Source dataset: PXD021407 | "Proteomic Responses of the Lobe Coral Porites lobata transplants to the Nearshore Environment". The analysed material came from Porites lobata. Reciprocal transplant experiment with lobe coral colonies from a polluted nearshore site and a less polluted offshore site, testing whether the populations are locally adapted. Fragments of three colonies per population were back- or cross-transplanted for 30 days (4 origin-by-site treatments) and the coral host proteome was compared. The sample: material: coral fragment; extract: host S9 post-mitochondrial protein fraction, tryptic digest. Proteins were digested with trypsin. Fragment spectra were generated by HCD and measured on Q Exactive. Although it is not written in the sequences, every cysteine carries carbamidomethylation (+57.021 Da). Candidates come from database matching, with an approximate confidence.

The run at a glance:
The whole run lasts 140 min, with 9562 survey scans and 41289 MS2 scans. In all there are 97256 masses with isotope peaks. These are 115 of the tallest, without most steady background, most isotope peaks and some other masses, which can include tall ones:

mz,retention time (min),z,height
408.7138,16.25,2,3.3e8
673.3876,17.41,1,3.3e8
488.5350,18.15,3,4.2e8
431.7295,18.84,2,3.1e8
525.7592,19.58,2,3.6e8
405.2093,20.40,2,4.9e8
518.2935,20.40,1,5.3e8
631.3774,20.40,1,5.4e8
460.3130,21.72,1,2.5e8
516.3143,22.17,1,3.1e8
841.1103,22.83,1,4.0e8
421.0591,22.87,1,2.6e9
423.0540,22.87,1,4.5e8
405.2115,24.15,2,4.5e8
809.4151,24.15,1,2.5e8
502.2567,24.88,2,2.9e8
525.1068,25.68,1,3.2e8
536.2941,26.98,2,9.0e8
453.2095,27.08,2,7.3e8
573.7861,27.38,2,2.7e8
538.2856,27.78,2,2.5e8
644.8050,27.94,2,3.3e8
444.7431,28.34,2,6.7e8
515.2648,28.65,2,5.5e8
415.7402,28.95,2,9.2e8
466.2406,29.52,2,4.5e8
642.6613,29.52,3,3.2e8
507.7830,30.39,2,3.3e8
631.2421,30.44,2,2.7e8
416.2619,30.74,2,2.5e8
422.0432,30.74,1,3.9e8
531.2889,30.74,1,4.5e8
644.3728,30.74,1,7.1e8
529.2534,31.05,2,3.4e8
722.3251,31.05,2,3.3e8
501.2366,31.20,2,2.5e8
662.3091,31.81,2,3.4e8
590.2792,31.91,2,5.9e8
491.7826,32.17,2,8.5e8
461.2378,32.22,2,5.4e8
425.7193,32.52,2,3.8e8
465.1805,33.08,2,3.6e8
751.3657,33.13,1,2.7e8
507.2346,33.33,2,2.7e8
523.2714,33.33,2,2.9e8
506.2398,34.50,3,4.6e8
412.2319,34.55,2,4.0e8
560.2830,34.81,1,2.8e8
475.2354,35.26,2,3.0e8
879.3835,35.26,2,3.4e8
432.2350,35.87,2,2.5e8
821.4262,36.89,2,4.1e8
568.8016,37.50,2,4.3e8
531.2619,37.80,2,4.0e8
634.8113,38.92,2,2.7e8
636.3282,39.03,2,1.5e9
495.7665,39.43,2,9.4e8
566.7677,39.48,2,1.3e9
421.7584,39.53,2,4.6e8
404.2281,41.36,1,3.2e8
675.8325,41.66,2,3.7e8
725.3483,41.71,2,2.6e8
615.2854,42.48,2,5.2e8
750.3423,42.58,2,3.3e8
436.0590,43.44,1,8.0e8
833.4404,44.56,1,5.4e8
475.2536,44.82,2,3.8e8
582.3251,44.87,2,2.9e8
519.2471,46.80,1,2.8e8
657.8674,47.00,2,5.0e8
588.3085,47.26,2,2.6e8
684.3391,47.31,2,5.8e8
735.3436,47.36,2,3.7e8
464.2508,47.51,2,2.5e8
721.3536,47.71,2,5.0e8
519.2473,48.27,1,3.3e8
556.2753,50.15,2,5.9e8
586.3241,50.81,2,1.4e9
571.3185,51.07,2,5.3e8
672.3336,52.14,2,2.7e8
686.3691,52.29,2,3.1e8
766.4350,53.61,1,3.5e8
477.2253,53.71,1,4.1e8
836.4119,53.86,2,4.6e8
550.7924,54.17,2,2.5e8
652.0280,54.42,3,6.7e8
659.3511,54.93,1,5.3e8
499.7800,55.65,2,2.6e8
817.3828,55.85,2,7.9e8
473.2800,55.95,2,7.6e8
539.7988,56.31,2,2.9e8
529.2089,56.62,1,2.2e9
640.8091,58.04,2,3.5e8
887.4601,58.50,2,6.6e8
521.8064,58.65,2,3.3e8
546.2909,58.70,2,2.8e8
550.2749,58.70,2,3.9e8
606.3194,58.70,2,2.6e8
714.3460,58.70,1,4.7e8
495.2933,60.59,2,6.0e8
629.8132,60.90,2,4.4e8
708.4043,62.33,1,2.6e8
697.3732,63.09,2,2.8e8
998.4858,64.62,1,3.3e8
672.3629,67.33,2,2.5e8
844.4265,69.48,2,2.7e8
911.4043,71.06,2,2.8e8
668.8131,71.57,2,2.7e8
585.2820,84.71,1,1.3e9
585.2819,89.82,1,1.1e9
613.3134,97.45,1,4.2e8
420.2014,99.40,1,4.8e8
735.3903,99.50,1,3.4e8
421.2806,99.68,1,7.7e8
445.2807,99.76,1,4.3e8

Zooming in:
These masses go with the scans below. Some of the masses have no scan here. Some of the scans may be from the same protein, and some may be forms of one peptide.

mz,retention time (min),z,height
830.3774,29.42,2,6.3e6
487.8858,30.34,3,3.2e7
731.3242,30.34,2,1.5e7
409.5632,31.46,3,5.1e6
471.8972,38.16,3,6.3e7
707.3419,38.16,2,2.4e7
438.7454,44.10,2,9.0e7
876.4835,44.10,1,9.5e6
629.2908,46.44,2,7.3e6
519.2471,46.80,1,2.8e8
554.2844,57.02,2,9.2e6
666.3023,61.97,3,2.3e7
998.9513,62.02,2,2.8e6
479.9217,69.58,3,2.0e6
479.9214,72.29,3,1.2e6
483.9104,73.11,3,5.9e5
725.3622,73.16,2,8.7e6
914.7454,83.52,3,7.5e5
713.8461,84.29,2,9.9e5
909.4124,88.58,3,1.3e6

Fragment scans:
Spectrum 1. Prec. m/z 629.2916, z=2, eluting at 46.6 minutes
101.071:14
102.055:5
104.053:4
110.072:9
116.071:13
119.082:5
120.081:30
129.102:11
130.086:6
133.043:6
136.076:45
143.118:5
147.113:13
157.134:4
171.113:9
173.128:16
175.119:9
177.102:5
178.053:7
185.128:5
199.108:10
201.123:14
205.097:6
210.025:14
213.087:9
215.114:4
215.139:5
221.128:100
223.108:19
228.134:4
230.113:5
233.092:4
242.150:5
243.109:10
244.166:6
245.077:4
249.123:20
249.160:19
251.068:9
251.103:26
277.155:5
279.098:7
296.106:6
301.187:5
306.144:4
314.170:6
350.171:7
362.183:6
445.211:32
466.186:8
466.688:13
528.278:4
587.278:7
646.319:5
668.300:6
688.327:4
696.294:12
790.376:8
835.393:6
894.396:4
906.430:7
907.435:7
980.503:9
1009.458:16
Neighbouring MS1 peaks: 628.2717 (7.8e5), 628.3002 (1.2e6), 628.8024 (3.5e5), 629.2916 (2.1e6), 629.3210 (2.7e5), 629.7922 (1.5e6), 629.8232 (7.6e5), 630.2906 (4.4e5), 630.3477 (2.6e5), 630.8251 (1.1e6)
Peak labels: y1 = 116.071, y3 = 314.170, y10 = 1009.458, b2 = 249.123, b3 = 306.144, y2-H2O = 199.108, a2 = 221.128, immonium E = 102.055, immonium H = 110.072, immonium F = 120.081
Proposed peptide: TFGSDLEGHPTP
Confidence: 35%
Other possibilities: other, probability 65%
Source protein: Transketolase (PLOB_00019217, A0ABN8REJ6), if the peptide is right

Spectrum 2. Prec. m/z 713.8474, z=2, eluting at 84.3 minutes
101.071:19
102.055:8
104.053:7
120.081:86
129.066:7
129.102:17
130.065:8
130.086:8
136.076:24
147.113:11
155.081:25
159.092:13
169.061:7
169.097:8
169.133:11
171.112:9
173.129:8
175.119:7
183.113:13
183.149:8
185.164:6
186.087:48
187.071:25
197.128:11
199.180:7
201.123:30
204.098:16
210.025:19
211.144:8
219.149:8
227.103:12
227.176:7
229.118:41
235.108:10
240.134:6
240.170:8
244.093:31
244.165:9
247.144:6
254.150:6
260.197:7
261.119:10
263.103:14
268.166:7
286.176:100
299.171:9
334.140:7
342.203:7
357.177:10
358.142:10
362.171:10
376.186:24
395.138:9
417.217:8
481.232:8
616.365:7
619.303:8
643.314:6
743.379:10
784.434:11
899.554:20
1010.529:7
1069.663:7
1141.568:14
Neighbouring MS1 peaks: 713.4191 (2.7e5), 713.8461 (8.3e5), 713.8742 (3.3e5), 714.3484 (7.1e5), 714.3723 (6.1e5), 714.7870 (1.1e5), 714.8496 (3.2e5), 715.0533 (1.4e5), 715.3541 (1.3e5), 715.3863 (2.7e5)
Peak labels: y2 = 204.098, y3 = 261.119, y7 = 619.303, b2 = 229.118, b3 = 376.186, y2-H2O = 186.087, y2-NH3 = 187.071, y3-NH3 = 244.093, y4-NH3 = 357.177, a2 = 201.123, int(LGQ) = 299.171, int(DFA) = 334.140, int(DFV) = 362.171, immonium Q = 101.071, immonium F = 120.081
Proposed peptide: LDFVDFATGSLGQG
Confidence: 85%
Other possibilities: other, probability 15%
Source protein: Transketolase (PLOB_00019217, A0ABN8REJ6)

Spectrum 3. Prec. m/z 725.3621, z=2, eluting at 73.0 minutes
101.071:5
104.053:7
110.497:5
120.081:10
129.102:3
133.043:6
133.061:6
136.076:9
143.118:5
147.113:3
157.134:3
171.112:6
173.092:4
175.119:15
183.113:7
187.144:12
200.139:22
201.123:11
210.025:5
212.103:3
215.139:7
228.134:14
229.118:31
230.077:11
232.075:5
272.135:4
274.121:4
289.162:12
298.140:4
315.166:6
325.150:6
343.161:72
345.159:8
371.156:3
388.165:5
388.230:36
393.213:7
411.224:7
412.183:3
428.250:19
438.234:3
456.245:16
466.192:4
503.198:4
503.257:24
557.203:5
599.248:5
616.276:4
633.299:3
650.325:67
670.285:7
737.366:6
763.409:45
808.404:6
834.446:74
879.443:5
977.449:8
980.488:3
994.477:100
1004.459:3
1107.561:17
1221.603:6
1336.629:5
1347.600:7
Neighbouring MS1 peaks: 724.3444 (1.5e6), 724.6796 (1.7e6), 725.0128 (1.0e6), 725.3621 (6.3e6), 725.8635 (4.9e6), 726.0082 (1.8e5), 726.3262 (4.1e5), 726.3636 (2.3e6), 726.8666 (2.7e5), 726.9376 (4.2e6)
Peak labels: y1 = 175.119, y2 = 289.162, y3 = 388.230, y4 = 503.257, y5 = 650.325, y6 = 763.409, y7 = 834.446, y8 = 994.477, y9 = 1107.561, y10 = 1221.603, y11 = 1336.629, b2 = 229.118, b3 = 343.161, b4 = 456.245, b5 = 616.276, y2-NH3 = 272.135, y5-NH3 = 633.299, y8-NH3 = 977.449, b3-H2O = 325.150, b4-H2O = 438.234, b5-NH3 = 599.248, b6-NH3 = 670.285, a2 = 201.123, a3 = 315.166, a4 = 428.250, int(NL-CO) = 200.139, int(NL) = 228.134, int(DN) = 230.077, int(CA) = 232.075, int(LC) = 274.121, int(LCA) = 345.159, int(NLC) = 388.165, immonium F = 120.081, immonium C(cam) = 133.043
Proposed peptide: LDNLCAIFDVNR
Confidence: 99%
Source protein: Transketolase (PLOB_00019217, A0ABN8REJ6)

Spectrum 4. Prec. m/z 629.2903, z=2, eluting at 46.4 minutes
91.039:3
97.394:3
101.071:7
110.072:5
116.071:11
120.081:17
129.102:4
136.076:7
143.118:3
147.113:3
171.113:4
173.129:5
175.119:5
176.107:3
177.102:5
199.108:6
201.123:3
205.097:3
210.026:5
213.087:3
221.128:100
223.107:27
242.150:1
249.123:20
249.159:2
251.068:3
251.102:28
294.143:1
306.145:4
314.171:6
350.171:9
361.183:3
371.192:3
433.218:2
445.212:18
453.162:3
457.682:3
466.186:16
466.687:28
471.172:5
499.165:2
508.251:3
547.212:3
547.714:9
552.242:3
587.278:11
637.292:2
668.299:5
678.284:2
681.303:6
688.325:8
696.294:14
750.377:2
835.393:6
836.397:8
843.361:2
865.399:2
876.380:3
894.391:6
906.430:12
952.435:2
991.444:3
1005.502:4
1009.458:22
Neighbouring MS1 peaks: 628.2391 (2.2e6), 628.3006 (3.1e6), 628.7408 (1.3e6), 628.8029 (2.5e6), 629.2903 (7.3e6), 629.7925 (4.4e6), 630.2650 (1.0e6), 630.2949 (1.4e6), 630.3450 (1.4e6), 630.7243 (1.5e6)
Peak labels: y1 = 116.071, y3 = 314.171, y5 = 508.251, y6 = 637.292, y7 = 750.377, y8 = 865.399, y9 = 952.435, y10 = 1009.458, b2 = 249.123, b3 = 306.145, y2-H2O = 199.108, y4-H2O = 433.218, y10-H2O = 991.444, a2 = 221.128, immonium H = 110.072, immonium F = 120.081
Proposed peptide: TFGSDLEGHPTP
Confidence: 99%
Source protein: Transketolase (PLOB_00019217, A0ABN8REJ6)

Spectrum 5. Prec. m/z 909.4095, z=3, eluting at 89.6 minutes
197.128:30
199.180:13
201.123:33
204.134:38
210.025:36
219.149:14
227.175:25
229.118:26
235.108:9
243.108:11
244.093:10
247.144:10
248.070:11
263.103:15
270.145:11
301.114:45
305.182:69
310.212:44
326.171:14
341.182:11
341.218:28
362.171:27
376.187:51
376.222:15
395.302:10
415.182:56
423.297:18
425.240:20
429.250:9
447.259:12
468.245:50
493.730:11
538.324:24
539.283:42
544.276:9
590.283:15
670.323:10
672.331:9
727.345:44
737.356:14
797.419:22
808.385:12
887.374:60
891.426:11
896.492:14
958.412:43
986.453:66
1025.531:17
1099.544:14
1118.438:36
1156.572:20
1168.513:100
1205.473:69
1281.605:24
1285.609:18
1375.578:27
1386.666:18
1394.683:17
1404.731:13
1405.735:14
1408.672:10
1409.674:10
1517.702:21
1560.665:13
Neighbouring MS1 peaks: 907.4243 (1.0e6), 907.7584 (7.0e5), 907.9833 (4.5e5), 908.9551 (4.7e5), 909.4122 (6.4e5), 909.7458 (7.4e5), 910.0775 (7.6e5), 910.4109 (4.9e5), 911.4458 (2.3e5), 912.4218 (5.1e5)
Compared with scan 2, this peptide measures about 1299.53 Da heavier. Recurring here: scan 2's b2 and b3. Shifted by that mass: that scan's y3 to 1560.665 (y15 here).
Peak labels: y2 = 204.134, y3 = 305.182, y4 = 468.245, y5 = 539.283, y5^2 = 270.145, y6 = 670.323, y7 = 727.345, y8 = 887.374, y9 = 958.412, y10 = 1118.438, y11 = 1205.473, y13 = 1375.578, y15 = 1560.665, b2 = 229.118, b3 = 376.187, b5 = 590.283, b6 = 737.356, b7 = 808.385, b14 = 1408.672, b8-H2O = 891.426, a2 = 201.123, int(FV-CO) = 219.149, int(AY) = 235.108, int(GQG) = 243.108, int(FV) = 247.144, int(SC) = 248.070, int(DF) = 263.103, int(DFV) = 362.171, b14 M+1 = 1409.674
Proposed peptide: LDFVDFATGSLGQGLSCACGMAYTGK
Confidence: 90%
Source protein: Transketolase (PLOB_00019217, A0ABN8REJ6)

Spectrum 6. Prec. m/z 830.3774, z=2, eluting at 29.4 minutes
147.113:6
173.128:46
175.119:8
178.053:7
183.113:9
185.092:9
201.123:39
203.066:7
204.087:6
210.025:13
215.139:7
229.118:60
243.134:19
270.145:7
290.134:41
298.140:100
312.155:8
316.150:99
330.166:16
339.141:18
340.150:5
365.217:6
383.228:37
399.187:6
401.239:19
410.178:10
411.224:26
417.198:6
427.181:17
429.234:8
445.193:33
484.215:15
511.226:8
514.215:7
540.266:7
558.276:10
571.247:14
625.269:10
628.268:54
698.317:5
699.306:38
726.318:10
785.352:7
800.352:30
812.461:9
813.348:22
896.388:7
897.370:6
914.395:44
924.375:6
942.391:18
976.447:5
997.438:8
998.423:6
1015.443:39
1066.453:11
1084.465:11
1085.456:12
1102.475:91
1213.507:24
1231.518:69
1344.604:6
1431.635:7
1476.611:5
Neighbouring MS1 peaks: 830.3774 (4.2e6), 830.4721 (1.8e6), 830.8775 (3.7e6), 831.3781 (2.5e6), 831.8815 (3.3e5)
Peak labels: y3 = 290.134, y5 = 484.215, y6 = 571.247, y7 = 628.268, y8 = 699.306, y9 = 800.352, y10 = 914.395, y11 = 1015.443, y12 = 1102.475, y13 = 1231.518, y14 = 1344.604, y15 = 1431.635, b2 = 229.118, b3 = 316.150, b4 = 429.234, b5 = 558.276, y10-H2O = 896.388, y10-NH3 = 897.370, y11-H2O = 997.438, y11-NH3 = 998.423, y12-H2O = 1084.465, y12-NH3 = 1085.456, y13-H2O = 1213.507, b3-H2O = 298.140, b4-H2O = 411.224, b5-H2O = 540.266, a2 = 201.123, a4 = 401.239, int(PS) = 185.092, int(DS) = 203.066, int(IE-CO) = 215.139, int(IE) = 243.134, int(SIE-H2O) = 312.155, int(SIE) = 330.166, int(GSGH) = 339.141, int(SIES) = 417.198, int(DSIE) = 445.193
Proposed peptide: IDSIESTNTAGSGHPSS
Confidence: 99%
Source protein: Transketolase (PLOB_00019217, A0ABN8REJ6)

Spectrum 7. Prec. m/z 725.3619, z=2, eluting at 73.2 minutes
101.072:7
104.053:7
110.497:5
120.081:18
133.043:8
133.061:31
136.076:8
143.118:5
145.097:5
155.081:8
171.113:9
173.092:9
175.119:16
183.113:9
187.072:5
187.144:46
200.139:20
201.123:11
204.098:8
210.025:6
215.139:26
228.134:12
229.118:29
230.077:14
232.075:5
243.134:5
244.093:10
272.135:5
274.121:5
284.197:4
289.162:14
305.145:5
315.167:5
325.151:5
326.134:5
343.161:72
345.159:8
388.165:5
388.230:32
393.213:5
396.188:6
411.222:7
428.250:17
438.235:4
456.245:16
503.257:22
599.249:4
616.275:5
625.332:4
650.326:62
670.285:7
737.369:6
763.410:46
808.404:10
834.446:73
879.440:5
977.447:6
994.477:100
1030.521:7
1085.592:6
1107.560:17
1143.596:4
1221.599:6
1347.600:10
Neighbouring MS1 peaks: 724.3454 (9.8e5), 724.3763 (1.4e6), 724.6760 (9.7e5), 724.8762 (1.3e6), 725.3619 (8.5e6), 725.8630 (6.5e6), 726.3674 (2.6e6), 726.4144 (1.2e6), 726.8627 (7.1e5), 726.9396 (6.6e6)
Same precursor as scan 3 and at about the same time. The peaks in common include that scan's y3, y4, y5, y6, y7, y8, y9 and y10.
Peak labels: y1 = 175.119, y2 = 289.162, y3 = 388.230, y4 = 503.257, y5 = 650.326, y6 = 763.410, y7 = 834.446, y8 = 994.477, y9 = 1107.560, y10 = 1221.599, b2 = 229.118, b3 = 343.161, b4 = 456.245, b5 = 616.275, y2-NH3 = 272.135, y8-NH3 = 977.447, b3-H2O = 325.151, b3-NH3 = 326.134, b4-H2O = 438.235, b5-NH3 = 599.249, b6-NH3 = 670.285, a2 = 201.123, a3 = 315.167, a4 = 428.250, int(NL-CO) = 200.139, int(NL) = 228.134, int(DN) = 230.077, int(CA) = 232.075, int(LC) = 274.121, int(LCA) = 345.159, int(NLC) = 388.165, immonium F = 120.081, immonium C(cam) = 133.043
Proposed peptide: LDNLCAIFDVNR
Confidence: 99%
Source protein: Transketolase (PLOB_00019217, A0ABN8REJ6)

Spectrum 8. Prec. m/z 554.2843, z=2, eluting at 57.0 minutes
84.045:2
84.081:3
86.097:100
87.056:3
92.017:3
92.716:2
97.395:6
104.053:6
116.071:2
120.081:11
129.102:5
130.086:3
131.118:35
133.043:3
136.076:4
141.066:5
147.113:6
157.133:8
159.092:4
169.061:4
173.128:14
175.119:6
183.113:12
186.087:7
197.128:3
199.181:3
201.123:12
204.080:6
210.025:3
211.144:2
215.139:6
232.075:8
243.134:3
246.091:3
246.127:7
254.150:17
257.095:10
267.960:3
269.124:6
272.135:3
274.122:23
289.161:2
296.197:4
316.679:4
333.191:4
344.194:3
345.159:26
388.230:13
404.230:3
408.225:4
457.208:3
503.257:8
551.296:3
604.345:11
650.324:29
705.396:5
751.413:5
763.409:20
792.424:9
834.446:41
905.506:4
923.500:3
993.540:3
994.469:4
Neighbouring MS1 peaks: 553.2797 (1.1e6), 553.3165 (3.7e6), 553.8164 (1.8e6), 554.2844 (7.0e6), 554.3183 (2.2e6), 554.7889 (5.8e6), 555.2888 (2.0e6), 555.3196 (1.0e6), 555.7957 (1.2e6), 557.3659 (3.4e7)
Compared with scan 7, this peptide measures about 342.16 Da lighter. Shared peaks include scan 7's y1, y2, y3, y4, y5, y6, y7 and y8. Shifted by that mass: scan 7's b5 to 274.122 (b2 here).
Peak labels: y1 = 175.119, y2 = 289.161, y3 = 388.230, y4 = 503.257, y5 = 650.324, y6 = 763.409, y7 = 834.446, y8 = 994.469, b2 = 274.122, b3 = 345.159, y2-NH3 = 272.135, a2 = 246.127, int(CA-CO) = 204.080, int(CA) = 232.075, immonium L/I = 86.097, immonium N = 87.056, immonium F = 120.081, immonium C(cam) = 133.043
Proposed peptide: LCAIFDVNR
Confidence: 99%
Source protein: Transketolase (PLOB_00019217, A0ABN8REJ6)

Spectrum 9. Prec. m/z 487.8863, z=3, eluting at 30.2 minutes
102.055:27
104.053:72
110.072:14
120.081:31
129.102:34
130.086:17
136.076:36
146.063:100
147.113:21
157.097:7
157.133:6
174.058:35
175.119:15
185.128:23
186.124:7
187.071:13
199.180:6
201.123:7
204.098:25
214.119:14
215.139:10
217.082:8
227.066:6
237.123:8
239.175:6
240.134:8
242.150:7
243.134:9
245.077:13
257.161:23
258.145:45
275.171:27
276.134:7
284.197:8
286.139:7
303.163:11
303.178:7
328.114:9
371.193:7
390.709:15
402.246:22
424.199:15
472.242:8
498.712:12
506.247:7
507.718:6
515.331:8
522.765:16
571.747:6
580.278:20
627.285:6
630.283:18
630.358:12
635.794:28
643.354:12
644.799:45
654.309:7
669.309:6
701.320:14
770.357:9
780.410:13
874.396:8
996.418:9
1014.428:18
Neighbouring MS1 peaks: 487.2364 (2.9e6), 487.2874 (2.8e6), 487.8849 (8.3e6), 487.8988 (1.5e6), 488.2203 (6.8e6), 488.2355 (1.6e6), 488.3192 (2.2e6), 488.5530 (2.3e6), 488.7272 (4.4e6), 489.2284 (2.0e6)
Peak labels: y1 = 147.113, y2 = 275.171, y5 = 643.354, y6 = 780.410, y6^2 = 390.709, y7^2 = 472.242, y8^2 = 522.765, y9^2 = 580.278, y10^2 = 644.799, b1 = 174.058, y1-H2O = 129.102, y1-NH3 = 130.086, y2-H2O = 257.161, y2-NH3 = 258.145, y10-H2O^2 = 635.794, a1 = 146.063, int(DT) = 217.082, int(ED-H2O) = 227.066, int(ED) = 245.077, int(HRPD) = 506.247, immonium E = 102.055, immonium M = 104.053, immonium H = 110.072, immonium Y = 136.076
Proposed peptide: (ac)-MEDTYHRPDQK
Confidence: 99%
Source protein: Transketolase (PLOB_00019217, A0ABN8REJ6)

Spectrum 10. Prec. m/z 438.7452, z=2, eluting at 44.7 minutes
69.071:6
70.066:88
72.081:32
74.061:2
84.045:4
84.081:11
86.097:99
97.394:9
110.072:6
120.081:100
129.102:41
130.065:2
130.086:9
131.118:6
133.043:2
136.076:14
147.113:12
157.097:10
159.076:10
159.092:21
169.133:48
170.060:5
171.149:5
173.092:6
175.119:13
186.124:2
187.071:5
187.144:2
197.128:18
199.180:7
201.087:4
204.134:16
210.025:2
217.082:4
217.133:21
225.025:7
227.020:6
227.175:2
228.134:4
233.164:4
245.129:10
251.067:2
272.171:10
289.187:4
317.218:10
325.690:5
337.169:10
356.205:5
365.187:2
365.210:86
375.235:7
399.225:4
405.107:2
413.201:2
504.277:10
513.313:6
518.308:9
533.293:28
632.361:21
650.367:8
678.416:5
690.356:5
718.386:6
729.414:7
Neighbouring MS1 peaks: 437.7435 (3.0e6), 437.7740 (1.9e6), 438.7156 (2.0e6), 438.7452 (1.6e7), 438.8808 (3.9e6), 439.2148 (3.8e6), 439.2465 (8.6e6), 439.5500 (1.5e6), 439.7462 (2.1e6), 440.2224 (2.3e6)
Peak labels: y1 = 147.113, y2 = 204.134, y3 = 317.218, y5 = 533.293, y6 = 632.361, y7 = 729.414, y7^2 = 365.210, b2 = 245.129, y1-H2O = 129.102, y1-NH3 = 130.086, y2-H2O = 186.124, y7-H2O^2 = 356.205, a2 = 217.133, int(PV-CO) = 169.133, int(PV) = 197.128, int(SE) = 217.082, int(PVSE) = 413.201, immonium P = 70.066, immonium V = 72.081, immonium E-H2O = 84.045, immonium K-NH3 = 84.081, immonium L/I = 86.097, immonium F = 120.081
Proposed peptide: FPVSELGK
Confidence: 98%
Source protein: Transketolase (PLOB_00019217, A0ABN8REJ6)

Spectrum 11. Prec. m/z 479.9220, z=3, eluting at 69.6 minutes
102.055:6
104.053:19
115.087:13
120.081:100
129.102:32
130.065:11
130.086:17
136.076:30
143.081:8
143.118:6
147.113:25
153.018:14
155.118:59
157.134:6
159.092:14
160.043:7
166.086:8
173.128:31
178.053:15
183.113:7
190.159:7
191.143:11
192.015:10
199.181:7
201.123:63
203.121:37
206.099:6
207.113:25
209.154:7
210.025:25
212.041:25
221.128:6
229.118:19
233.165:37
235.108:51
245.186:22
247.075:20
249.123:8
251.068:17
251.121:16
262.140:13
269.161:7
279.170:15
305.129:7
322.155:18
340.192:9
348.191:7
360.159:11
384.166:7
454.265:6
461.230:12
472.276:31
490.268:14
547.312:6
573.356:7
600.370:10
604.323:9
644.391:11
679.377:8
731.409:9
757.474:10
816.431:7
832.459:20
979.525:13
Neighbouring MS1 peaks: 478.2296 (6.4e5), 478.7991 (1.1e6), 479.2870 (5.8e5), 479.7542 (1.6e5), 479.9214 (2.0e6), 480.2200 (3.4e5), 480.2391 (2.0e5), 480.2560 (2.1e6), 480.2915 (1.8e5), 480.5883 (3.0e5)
Peak labels: y1 = 147.113, y2 = 262.140, y4 = 472.276, y5 = 600.370, y6 = 731.409, y7 = 832.459, y8 = 979.525, y8^2 = 490.268, y10^2 = 604.323, y1-H2O = 129.102, y1-NH3 = 130.086, y4-H2O = 454.265, a2 = 203.121, int(MDL) = 360.159, immonium M = 104.053, immonium F = 120.081
Proposed peptide: VMDLFTMKPIDK
Confidence: 99%
Source protein: a variant or close relative of Transketolase (PLOB_00019217, A0ABN8REJ6)

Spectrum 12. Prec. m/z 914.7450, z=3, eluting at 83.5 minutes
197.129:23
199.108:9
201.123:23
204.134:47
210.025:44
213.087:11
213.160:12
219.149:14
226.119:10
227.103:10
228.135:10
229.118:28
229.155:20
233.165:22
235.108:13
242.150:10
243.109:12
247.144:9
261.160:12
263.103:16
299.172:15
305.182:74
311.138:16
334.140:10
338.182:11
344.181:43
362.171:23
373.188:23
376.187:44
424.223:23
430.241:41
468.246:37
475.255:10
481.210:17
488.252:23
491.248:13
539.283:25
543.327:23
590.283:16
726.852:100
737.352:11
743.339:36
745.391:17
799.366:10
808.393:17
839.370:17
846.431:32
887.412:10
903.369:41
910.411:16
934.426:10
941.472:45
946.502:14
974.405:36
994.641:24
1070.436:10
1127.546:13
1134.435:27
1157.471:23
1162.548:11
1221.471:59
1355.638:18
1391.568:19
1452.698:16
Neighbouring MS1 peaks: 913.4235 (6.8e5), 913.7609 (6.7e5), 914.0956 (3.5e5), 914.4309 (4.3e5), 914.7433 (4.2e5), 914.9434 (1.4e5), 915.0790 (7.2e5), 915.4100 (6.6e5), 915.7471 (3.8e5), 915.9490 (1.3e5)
Compared with scan 5, this peptide measures about 16.01 Da heavier. Recurring here: scan 5's b3, b5, b6, b7, y2, y3, y4 and y5. Shifted by that mass: scan 5's y7 to 743.339, y8 to 903.369, y9 to 974.405, y10 to 1134.435, y11 to 1221.471.
Peak labels: y2 = 204.134, y3 = 305.182, y4 = 468.246, y5 = 539.283, y7 = 743.339, y8 = 903.369, y9 = 974.405, y10 = 1134.435, y11 = 1221.471, y13 = 1391.568, b2 = 229.118, b3 = 376.187, b4 = 475.255, b5 = 590.283, b6 = 737.352, b7 = 808.393, y8-CH4SO = 839.370, y9-CH4SO = 910.411, y10-CH4SO = 1070.436, y11-CH4SO = 1157.471, a2 = 201.123, int(GQG) = 243.109, int(LGQ) = 299.172, int(DFA) = 334.140, int(DFV) = 362.171
Proposed peptide: LDFVDFATGSLGQGLSCACGM(ox)AYTGK
Confidence: 99%
Source protein: Transketolase (PLOB_00019217, A0ABN8REJ6)

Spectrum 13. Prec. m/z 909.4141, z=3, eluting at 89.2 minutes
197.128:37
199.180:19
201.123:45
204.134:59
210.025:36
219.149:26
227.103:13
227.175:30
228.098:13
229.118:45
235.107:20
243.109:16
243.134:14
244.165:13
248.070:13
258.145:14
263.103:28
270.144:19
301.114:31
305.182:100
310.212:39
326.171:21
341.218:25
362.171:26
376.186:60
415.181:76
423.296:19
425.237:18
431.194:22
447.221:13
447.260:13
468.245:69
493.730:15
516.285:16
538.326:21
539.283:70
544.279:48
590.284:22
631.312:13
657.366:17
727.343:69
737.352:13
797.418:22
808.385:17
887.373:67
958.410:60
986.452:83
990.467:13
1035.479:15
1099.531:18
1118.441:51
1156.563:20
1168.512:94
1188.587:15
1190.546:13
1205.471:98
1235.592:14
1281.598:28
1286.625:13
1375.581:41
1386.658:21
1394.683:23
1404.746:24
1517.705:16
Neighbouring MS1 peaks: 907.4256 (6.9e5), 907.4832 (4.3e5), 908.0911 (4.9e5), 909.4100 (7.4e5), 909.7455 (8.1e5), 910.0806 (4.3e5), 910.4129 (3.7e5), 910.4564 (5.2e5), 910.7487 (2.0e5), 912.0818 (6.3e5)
The same precursor as scan 5 and at about the same time. Recurring here: scan 5's y5, y5^2, y7, y8, y9, y10, y11 and y13.
Peak labels: y2 = 204.134, y3 = 305.182, y4 = 468.245, y5 = 539.283, y5^2 = 270.144, y7 = 727.343, y8 = 887.373, y9 = 958.410, y10 = 1118.441, y11 = 1205.471, y13 = 1375.581, b2 = 229.118, b3 = 376.186, b5 = 590.284, b6 = 737.352, b7 = 808.385, b10-H2O = 1035.479, a2 = 201.123, int(AY) = 235.107, int(GQG) = 243.109, int(SC) = 248.070, int(GSL) = 258.145, int(DF) = 263.103, int(DFV) = 362.171
Proposed peptide: LDFVDFATGSLGQGLSCACGMAYTGK
Confidence: 99%
Source protein: Transketolase (PLOB_00019217, A0ABN8REJ6)

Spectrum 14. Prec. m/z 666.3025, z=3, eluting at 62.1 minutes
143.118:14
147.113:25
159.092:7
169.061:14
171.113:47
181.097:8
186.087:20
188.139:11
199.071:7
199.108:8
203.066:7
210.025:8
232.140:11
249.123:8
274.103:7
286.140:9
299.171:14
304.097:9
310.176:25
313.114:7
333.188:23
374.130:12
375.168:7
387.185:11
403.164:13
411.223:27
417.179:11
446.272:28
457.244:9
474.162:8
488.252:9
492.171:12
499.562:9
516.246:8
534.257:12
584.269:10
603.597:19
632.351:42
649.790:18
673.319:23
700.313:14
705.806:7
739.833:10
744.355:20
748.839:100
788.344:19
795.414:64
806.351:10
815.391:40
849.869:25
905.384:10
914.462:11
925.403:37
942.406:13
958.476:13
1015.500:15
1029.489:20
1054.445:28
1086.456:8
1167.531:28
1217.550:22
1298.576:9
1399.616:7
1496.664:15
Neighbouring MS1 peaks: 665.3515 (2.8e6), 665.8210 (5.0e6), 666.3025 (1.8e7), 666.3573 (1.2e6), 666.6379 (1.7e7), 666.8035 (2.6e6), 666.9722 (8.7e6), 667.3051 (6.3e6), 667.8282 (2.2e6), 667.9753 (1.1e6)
Peak labels: y1 = 147.113, y2 = 310.176, y3 = 411.223, y5 = 673.319, y6 = 788.344, y7 = 925.403, y8 = 1054.445, y9 = 1167.531, y9^2 = 584.269, y10 = 1298.576, y10^2 = 649.790, y11 = 1399.616, y11^2 = 700.313, y12 = 1496.664, y12^2 = 748.839, y13^2 = 806.351, y14^2 = 849.869, y16^2 = 942.406, b2 = 171.113, b3 = 299.171, y12-H2O^2 = 739.833, y15-NH3^2 = 905.384, a2 = 143.118, int(PT-H2O) = 181.097, int(GQ) = 186.087, int(PT) = 199.108, int(SD) = 203.066
Proposed peptide: LGQSDPTMLEHDFDTYK
Confidence: 99%
Source protein: Transketolase (PLOB_00019217, A0ABN8REJ6)
Likely interfering peptide: IGMDVAASEFYK [z=2] - b4 = 417.179, y3 = 457.244, b5 = 516.246, y6 = 744.355, y7 = 815.391, y8 = 914.462, y9 = 1029.489, y11 = 1217.550

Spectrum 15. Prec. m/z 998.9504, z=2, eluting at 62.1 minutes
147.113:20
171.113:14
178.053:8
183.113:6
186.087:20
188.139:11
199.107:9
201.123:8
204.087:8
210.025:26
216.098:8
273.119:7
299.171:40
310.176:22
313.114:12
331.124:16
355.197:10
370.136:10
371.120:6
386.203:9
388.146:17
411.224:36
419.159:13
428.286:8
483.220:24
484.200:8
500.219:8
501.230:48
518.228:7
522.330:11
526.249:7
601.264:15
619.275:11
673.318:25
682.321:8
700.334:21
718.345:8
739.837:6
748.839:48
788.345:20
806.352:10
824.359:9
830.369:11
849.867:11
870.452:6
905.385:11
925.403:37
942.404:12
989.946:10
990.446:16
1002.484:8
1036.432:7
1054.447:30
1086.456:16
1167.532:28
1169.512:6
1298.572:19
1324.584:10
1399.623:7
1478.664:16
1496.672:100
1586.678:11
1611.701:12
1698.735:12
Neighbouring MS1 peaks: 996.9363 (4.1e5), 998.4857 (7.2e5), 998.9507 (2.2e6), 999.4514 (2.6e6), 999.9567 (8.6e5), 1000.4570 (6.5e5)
The same neutral mass as scan 14, in a different charge state and at about the same time. Shared peaks include scan 14's y9, y10, y11, y12, y12^2, y13^2, y14^2 and y16^2.
Peak labels: y1 = 147.113, y2 = 310.176, y3 = 411.224, y4 = 526.249, y5 = 673.318, y6 = 788.345, y7 = 925.403, y8 = 1054.447, y9 = 1167.532, y10 = 1298.572, y11 = 1399.623, y12 = 1496.672, y12^2 = 748.839, y13 = 1611.701, y13^2 = 806.352, y14 = 1698.735, y14^2 = 849.867, y16^2 = 942.404, b2 = 171.113, b3 = 299.171, b4 = 386.203, b5 = 501.230, b8 = 830.369, b12 = 1324.584, b14 = 1586.678, y8-H2O = 1036.432, y12-H2O = 1478.664, y12-H2O^2 = 739.837, y15-NH3^2 = 905.385, b5-H2O = 483.220, b5-NH3 = 484.200, precursor-H2O^2 = 989.946, precursor-NH3^2 = 990.446, int(GQ) = 186.087, int(PT) = 199.107, int(QS) = 216.098, int(GQS) = 273.119, int(QSD-H2O) = 313.114, int(QSD) = 331.124, int(GQSD) = 388.146
Proposed peptide: LGQSDPTMLEHDFDTYK
Confidence: 99%
Source protein: Transketolase (PLOB_00019217, A0ABN8REJ6)

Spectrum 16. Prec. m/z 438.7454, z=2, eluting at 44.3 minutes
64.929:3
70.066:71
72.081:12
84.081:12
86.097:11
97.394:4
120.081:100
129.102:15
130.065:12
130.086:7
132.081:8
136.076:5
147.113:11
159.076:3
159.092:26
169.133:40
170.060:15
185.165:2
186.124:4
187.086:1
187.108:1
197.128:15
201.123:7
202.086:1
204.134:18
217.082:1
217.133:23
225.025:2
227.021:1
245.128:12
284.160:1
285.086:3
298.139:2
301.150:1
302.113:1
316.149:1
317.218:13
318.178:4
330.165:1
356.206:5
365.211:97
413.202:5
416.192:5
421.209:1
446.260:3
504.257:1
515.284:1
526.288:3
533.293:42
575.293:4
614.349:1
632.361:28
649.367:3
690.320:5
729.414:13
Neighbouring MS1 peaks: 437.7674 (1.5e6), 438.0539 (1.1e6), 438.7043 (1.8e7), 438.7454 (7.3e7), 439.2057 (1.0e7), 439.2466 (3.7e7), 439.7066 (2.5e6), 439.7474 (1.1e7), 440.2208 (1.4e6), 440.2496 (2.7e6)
Same precursor as scan 10 and at about the same time. Recurring here: that scan's b2, y1, y2, y3, y5, y6, y7 and y7^2.
Peak labels: y1 = 147.113, y2 = 204.134, y3 = 317.218, y4 = 446.260, y5 = 533.293, y6 = 632.361, y7 = 729.414, y7^2 = 365.211, b2 = 245.128, y1-H2O = 129.102, y1-NH3 = 130.086, y2-H2O = 186.124, y2-NH3 = 187.108, y5-H2O = 515.284, y6-H2O = 614.349, y7-H2O^2 = 356.206, a2 = 217.133, int(PV-CO) = 169.133, int(PV) = 197.128, int(SE) = 217.082, int(PVS) = 284.160, int(VSE-H2O) = 298.139, int(VSE) = 316.149, int(SEL) = 330.165, int(PVSE) = 413.202, int(PVSEL) = 526.288, immonium P = 70.066, immonium V = 72.081, immonium K-NH3 = 84.081, immonium L/I = 86.097, immonium F = 120.081
Proposed peptide: FPVSELGK
Confidence: 99%
Source protein: Transketolase (PLOB_00019217, A0ABN8REJ6)

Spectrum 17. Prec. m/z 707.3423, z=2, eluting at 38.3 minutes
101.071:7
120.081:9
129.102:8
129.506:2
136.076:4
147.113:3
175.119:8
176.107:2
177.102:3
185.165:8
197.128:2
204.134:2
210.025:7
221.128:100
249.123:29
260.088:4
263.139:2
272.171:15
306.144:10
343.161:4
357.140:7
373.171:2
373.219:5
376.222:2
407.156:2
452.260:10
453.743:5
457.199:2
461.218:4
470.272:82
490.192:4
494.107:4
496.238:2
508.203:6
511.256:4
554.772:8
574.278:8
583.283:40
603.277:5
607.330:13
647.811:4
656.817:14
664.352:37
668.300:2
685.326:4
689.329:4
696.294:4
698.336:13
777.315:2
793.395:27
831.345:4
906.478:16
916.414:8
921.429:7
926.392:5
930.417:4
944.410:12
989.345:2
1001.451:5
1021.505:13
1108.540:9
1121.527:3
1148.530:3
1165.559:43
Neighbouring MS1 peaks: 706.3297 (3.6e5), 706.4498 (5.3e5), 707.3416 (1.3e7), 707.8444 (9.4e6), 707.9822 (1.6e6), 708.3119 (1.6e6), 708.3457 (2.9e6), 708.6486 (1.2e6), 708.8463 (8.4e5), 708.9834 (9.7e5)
Relative to scan 4, this peptide measures about 156.10 Da heavier. The peaks in common include that scan's b2 and b3. Shifted by that mass: that scan's y1 to 272.171 (y2 here), y3 to 470.272 (y4 here), y5 to 664.352 (y6 here), y6 to 793.395 (y7 here), y7 to 906.478 (y8 here).
Peak labels: y1 = 175.119, y2 = 272.171, y3 = 373.219, y4 = 470.272, y5 = 607.330, y6 = 664.352, y7 = 793.395, y8 = 906.478, y8^2 = 453.743, y9 = 1021.505, y9^2 = 511.256, y10 = 1108.540, y10^2 = 554.772, y11 = 1165.559, y11^2 = 583.283, y12^2 = 656.817, b2 = 249.123, b3 = 306.144, b5 = 508.203, b9 = 944.410, y4-H2O = 452.260, y11-NH3 = 1148.530, y11-H2O^2 = 574.278, y12-H2O^2 = 647.811, b5-H2O = 490.192, b6-H2O = 603.277, b9-H2O = 926.392, a2 = 221.128, a9 = 916.414, precursor-H2O^2 = 698.336, int(GSD) = 260.088, int(GSDL) = 373.171, int(FGSD) = 407.156, immonium F = 120.081
Proposed peptide: TFGSDLEGHPTPR
Confidence: 99%
Source protein: Transketolase (PLOB_00019217, A0ABN8REJ6)

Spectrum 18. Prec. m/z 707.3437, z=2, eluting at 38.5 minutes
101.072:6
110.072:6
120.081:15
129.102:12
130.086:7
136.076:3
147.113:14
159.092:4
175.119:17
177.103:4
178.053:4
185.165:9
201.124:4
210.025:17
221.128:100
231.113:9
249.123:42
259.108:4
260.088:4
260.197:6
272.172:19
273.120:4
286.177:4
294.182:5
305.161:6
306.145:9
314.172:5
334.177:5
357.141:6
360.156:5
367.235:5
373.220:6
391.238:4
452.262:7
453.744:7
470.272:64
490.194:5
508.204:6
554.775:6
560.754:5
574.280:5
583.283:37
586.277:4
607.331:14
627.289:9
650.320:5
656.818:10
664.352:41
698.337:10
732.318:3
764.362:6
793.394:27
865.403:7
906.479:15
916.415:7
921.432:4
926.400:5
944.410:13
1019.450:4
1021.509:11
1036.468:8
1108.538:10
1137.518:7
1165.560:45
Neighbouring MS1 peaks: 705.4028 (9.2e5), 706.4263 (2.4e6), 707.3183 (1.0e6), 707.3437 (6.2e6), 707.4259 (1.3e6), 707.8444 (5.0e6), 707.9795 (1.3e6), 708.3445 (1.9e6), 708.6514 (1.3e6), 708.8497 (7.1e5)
Same precursor as scan 17 and at about the same time. Shared peaks include that scan's y8, y8^2, y9, y10, y10^2, y11, y11^2 and y12^2.
Peak labels: y1 = 175.119, y2 = 272.172, y3 = 373.220, y4 = 470.272, y5 = 607.331, y6 = 664.352, y7 = 793.394, y8 = 906.479, y8^2 = 453.744, y9 = 1021.509, y10 = 1108.538, y10^2 = 554.775, y11 = 1165.560, y11^2 = 583.283, y12^2 = 656.818, b2 = 249.123, b3 = 306.145, b5 = 508.204, b9 = 944.410, y4-H2O = 452.262, y11-H2O^2 = 574.280, b2-H2O = 231.113, b5-H2O = 490.194, b7-H2O = 732.318, b9-H2O = 926.400, a2 = 221.128, a9 = 916.415, precursor-H2O^2 = 698.337, int(GSD) = 260.088, immonium H = 110.072, immonium F = 120.081
Proposed peptide: TFGSDLEGHPTPR
Confidence: 99%
Source protein: Transketolase (PLOB_00019217, A0ABN8REJ6)

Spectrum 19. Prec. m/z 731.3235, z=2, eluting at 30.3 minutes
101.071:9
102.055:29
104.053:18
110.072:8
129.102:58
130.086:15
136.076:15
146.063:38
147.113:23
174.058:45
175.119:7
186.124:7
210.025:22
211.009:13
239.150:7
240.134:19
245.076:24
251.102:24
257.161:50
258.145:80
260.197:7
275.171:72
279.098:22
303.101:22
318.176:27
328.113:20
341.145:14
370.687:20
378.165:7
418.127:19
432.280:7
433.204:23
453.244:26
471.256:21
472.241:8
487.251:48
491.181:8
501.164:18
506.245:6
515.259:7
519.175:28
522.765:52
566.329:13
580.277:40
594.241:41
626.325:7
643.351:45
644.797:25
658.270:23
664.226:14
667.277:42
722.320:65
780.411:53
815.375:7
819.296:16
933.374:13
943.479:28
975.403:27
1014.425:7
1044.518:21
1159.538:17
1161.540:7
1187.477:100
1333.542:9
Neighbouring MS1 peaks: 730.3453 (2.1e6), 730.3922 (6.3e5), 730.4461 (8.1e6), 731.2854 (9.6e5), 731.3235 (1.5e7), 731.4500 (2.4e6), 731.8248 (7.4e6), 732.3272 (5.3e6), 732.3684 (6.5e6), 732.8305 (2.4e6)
Same neutral mass as scan 9, in a different charge state and at about the same time. The peaks in common include scan 9's y1, y2, y5, y6, y7^2, y8^2, y9^2 and y10^2.
Peak labels: y1 = 147.113, y2 = 275.171, y4 = 487.251, y5 = 643.351, y6 = 780.411, y7 = 943.479, y7^2 = 472.241, y8 = 1044.518, y8^2 = 522.765, y9 = 1159.538, y9^2 = 580.277, y10^2 = 644.797, b1 = 174.058, b2 = 303.101, b3 = 418.127, b4 = 519.175, b6 = 819.296, b7 = 975.403, b9 = 1187.477, b9^2 = 594.241, b10^2 = 658.270, y1-H2O = 129.102, y1-NH3 = 130.086, y2-H2O = 257.161, y2-NH3 = 258.145, y5-NH3 = 626.325, b4-H2O = 501.164, b5-H2O = 664.226, a1 = 146.063, a4 = 491.181, precursor-H2O^2 = 722.320, int(ED) = 245.076, int(PDQ) = 341.145, int(HRPD) = 506.245, immonium Q = 101.071, immonium E = 102.055, immonium M = 104.053, immonium H = 110.072, immonium Y = 136.076
Proposed peptide: (ac)-MEDTYHRPDQK
Confidence: 99%
Source protein: Transketolase (PLOB_00019217, A0ABN8REJ6)

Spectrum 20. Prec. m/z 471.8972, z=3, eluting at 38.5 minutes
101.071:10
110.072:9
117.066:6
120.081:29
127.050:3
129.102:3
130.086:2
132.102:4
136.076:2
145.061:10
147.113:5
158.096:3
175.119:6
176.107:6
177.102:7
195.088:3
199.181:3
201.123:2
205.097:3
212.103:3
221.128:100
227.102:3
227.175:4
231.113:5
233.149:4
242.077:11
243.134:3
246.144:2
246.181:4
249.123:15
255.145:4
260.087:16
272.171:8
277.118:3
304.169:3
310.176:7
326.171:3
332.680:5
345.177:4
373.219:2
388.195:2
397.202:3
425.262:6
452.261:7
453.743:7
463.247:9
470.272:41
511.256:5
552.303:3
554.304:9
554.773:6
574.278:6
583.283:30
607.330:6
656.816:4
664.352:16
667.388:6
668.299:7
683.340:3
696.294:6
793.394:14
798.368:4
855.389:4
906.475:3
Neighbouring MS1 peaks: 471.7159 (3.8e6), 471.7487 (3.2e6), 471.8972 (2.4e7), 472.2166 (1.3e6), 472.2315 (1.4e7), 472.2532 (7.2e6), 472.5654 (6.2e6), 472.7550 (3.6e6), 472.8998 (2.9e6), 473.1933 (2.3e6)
Same neutral mass as scan 17, in a different charge state and at about the same time. Recurring here: scan 17's y6, y7, y8, y8^2, y9^2, y10^2, y11^2 and y12^2.
Peak labels: y1 = 175.119, y2 = 272.171, y3 = 373.219, y4 = 470.272, y5 = 607.330, y5^2 = 304.169, y6 = 664.352, y6^2 = 332.680, y7 = 793.394, y7^2 = 397.202, y8 = 906.475, y8^2 = 453.743, y9^2 = 511.256, y10^2 = 554.773, y11^2 = 583.283, y12^2 = 656.816, b2 = 249.123, y2-NH3 = 255.145, y4-H2O = 452.261, y7-H2O^2 = 388.195, y11-H2O^2 = 574.278, b2-H2O = 231.113, a2 = 221.128, int(GS-CO) = 117.066, int(GS-H2O) = 127.050, int(GS) = 145.061, int(FG-CO) = 177.102, int(GH) = 195.088, int(FG) = 205.097, int(GSD-H2O) = 242.077, int(LE) = 243.134, int(GSD) = 260.087, immonium H = 110.072, immonium F = 120.081
Proposed peptide: TFGSDLEGHPTPR
Confidence: 99%
Source protein: Transketolase (PLOB_00019217, A0ABN8REJ6)

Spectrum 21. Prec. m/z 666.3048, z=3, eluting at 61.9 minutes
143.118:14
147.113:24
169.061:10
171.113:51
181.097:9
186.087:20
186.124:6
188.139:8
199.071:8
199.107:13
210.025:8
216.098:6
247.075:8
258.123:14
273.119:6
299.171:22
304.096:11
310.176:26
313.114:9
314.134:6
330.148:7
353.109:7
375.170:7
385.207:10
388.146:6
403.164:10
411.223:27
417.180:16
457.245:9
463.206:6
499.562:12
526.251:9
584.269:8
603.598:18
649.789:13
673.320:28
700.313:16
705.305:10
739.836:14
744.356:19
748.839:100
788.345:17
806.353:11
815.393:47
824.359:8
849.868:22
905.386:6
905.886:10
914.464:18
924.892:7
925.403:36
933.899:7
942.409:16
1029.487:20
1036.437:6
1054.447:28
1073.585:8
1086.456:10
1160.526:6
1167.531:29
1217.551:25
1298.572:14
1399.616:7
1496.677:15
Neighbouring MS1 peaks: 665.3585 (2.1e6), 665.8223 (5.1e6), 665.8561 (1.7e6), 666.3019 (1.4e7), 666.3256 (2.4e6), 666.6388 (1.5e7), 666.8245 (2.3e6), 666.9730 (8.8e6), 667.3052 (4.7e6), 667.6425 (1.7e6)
The same neutral mass as scan 15, at another charge and at about the same time. Shared peaks include scan 15's y9, y10, y11, y12, y12^2, y13^2, y14^2 and y16^2.
Peak labels: y1 = 147.113, y2 = 310.176, y3 = 411.223, y4 = 526.251, y5 = 673.320, y6 = 788.345, y7 = 925.403, y7^2 = 463.206, y8 = 1054.447, y9 = 1167.531, y9^2 = 584.269, y10 = 1298.572, y10^2 = 649.789, y11 = 1399.616, y11^2 = 700.313, y12 = 1496.677, y12^2 = 748.839, y13^2 = 806.353, y14^2 = 849.868, y16^2 = 942.409, b2 = 171.113, b3 = 299.171, y8-H2O = 1036.437, y12-H2O^2 = 739.836, y15-NH3^2 = 905.386, y16-NH3^2 = 933.899, a2 = 143.118, int(PT-H2O) = 181.097, int(GQ) = 186.087, int(PT) = 199.107, int(QS) = 216.098, int(GQS) = 273.119, int(DPT) = 314.134, int(PTM) = 330.148, int(GQSD) = 388.146, y15-NH3^2 M+1 = 905.886
Proposed peptide: LGQSDPTMLEHDFDTYK
Confidence: 99%
Source protein: Transketolase (PLOB_00019217, A0ABN8REJ6)
Likely interfering peptide: IGMDVAASEFYK [z=2] - b4 = 417.180, y3 = 457.245, y6 = 744.356, y7 = 815.393, y8 = 914.464, y9 = 1029.487, y10 = 1160.526, y11 = 1217.551

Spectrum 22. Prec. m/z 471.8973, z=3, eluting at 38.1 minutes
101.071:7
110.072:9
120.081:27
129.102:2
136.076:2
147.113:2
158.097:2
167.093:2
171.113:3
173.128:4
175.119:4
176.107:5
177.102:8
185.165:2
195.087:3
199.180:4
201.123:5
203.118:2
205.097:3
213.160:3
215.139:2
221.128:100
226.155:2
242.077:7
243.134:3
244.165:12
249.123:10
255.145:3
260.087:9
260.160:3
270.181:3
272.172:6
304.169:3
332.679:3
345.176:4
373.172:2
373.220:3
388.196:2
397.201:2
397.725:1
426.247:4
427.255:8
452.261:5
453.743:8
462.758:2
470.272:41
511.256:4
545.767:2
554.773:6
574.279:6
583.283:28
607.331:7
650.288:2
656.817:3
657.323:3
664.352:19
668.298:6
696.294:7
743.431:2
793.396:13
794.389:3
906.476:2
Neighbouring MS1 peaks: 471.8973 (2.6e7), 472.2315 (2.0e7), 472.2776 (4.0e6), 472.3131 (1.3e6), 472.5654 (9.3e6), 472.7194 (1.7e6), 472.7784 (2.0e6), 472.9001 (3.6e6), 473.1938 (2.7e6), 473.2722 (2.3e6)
Same neutral mass as scan 17, at another charge and at about the same time. Recurring here: scan 17's y6, y7, y8, y8^2, y9^2, y10^2, y11^2 and y12^2.
Peak labels: y1 = 175.119, y2 = 272.172, y3 = 373.220, y4 = 470.272, y5 = 607.331, y5^2 = 304.169, y6 = 664.352, y6^2 = 332.679, y7 = 793.396, y7^2 = 397.201, y8 = 906.476, y8^2 = 453.743, y9^2 = 511.256, y10^2 = 554.773, y11^2 = 583.283, y12^2 = 656.817, b2 = 249.123, y2-NH3 = 255.145, y4-H2O = 452.261, y7-H2O^2 = 388.196, y10-H2O^2 = 545.767, y11-H2O^2 = 574.279, a2 = 221.128, int(GH-CO) = 167.093, int(FG-CO) = 177.102, int(GH) = 195.087, int(FG) = 205.097, int(LE-CO) = 215.139, int(GSD-H2O) = 242.077, int(LE) = 243.134, int(GSD) = 260.087, int(GSDL) = 373.172, immonium H = 110.072, immonium F = 120.081, y12^2 M+1 = 657.323
Proposed peptide: TFGSDLEGHPTPR
Confidence: 99%
Source protein: Transketolase (PLOB_00019217, A0ABN8REJ6)

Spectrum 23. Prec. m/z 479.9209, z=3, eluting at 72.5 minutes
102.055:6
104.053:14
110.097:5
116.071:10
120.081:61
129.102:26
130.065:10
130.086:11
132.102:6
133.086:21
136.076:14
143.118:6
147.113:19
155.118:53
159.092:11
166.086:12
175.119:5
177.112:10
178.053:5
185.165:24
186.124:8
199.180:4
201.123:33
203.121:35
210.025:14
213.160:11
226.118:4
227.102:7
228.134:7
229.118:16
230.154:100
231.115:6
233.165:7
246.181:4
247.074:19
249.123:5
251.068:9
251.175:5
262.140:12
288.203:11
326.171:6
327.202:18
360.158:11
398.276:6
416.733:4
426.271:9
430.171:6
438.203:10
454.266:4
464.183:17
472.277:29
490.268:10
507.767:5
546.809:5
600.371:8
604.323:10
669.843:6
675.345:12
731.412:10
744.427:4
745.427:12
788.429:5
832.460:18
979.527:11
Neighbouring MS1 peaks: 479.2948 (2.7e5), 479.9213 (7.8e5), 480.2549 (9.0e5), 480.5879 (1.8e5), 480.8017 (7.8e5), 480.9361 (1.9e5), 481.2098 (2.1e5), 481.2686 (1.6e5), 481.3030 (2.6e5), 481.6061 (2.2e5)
The same precursor as scan 11, but 3 min later. Shared peaks include scan 11's y2, y4, y5, y6, y7, y8, y8^2 and y10^2.
Peak labels: y1 = 147.113, y2 = 262.140, y4 = 472.277, y5 = 600.371, y6 = 731.412, y7 = 832.460, y7^2 = 416.733, y8 = 979.527, y8^2 = 490.268, y9^2 = 546.809, y10^2 = 604.323, y11^2 = 669.843, b2 = 231.115, y1-H2O = 129.102, y1-NH3 = 130.086, y4-H2O = 454.266, a2 = 203.121, int(PID) = 326.171, int(MDL) = 360.158, immonium M = 104.053, immonium F = 120.081
Proposed peptide: VMDLFTMKPIDK
Confidence: 99%
Source protein: a variant or close relative of Transketolase (PLOB_00019217, A0ABN8REJ6)

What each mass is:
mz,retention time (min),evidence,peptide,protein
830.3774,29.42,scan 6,IDSIESTNTAGSGHPSS,Transketolase (A0ABN8REJ6)
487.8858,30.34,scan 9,(ac)-MEDTYHRPDQK,Transketolase (A0ABN8REJ6)
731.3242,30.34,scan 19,(ac)-MEDTYHRPDQK,Transketolase (A0ABN8REJ6)
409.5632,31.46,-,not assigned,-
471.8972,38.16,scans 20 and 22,TFGSDLEGHPTPR,Transketolase (A0ABN8REJ6)
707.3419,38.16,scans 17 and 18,TFGSDLEGHPTPR,Transketolase (A0ABN8REJ6)
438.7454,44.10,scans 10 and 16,FPVSELGK,Transketolase (A0ABN8REJ6)
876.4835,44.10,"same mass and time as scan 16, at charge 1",FPVSELGK,Transketolase (A0ABN8REJ6)
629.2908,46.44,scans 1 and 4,TFGSDLEGHPTP,Transketolase (A0ABN8REJ6)
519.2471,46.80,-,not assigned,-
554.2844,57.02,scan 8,LCAIFDVNR,Transketolase (A0ABN8REJ6)
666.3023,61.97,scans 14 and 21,LGQSDPTMLEHDFDTYK,Transketolase (A0ABN8REJ6)
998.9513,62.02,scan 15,LGQSDPTMLEHDFDTYK,Transketolase (A0ABN8REJ6)
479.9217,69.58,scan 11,VMDLFTMKPIDK,a variant or close relative of Transketolase (A0ABN8REJ6)
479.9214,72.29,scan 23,VMDLFTMKPIDK,a variant or close relative of Transketolase (A0ABN8REJ6)
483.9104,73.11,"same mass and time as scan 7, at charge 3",LDNLCAIFDVNR,Transketolase (A0ABN8REJ6)
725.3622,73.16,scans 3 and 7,LDNLCAIFDVNR,Transketolase (A0ABN8REJ6)
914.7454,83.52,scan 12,LDFVDFATGSLGQGLSCACGM(ox)AYTGK,Transketolase (A0ABN8REJ6)
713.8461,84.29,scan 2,LDFVDFATGSLGQG,Transketolase (A0ABN8REJ6)
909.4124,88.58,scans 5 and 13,LDFVDFATGSLGQGLSCACGMAYTGK,Transketolase (A0ABN8REJ6)

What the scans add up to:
- Scans 2, 3, 4, 5, 6, 7, 8, 9, 10, 11, 12, 13, 14, 15, 16, 17, 18, 19, 20, 21, 22 and 23: 11 peptides of Transketolase (PLOB_00019217, A0ABN8REJ6) or of its close relatives. Scan 1 may belong here too.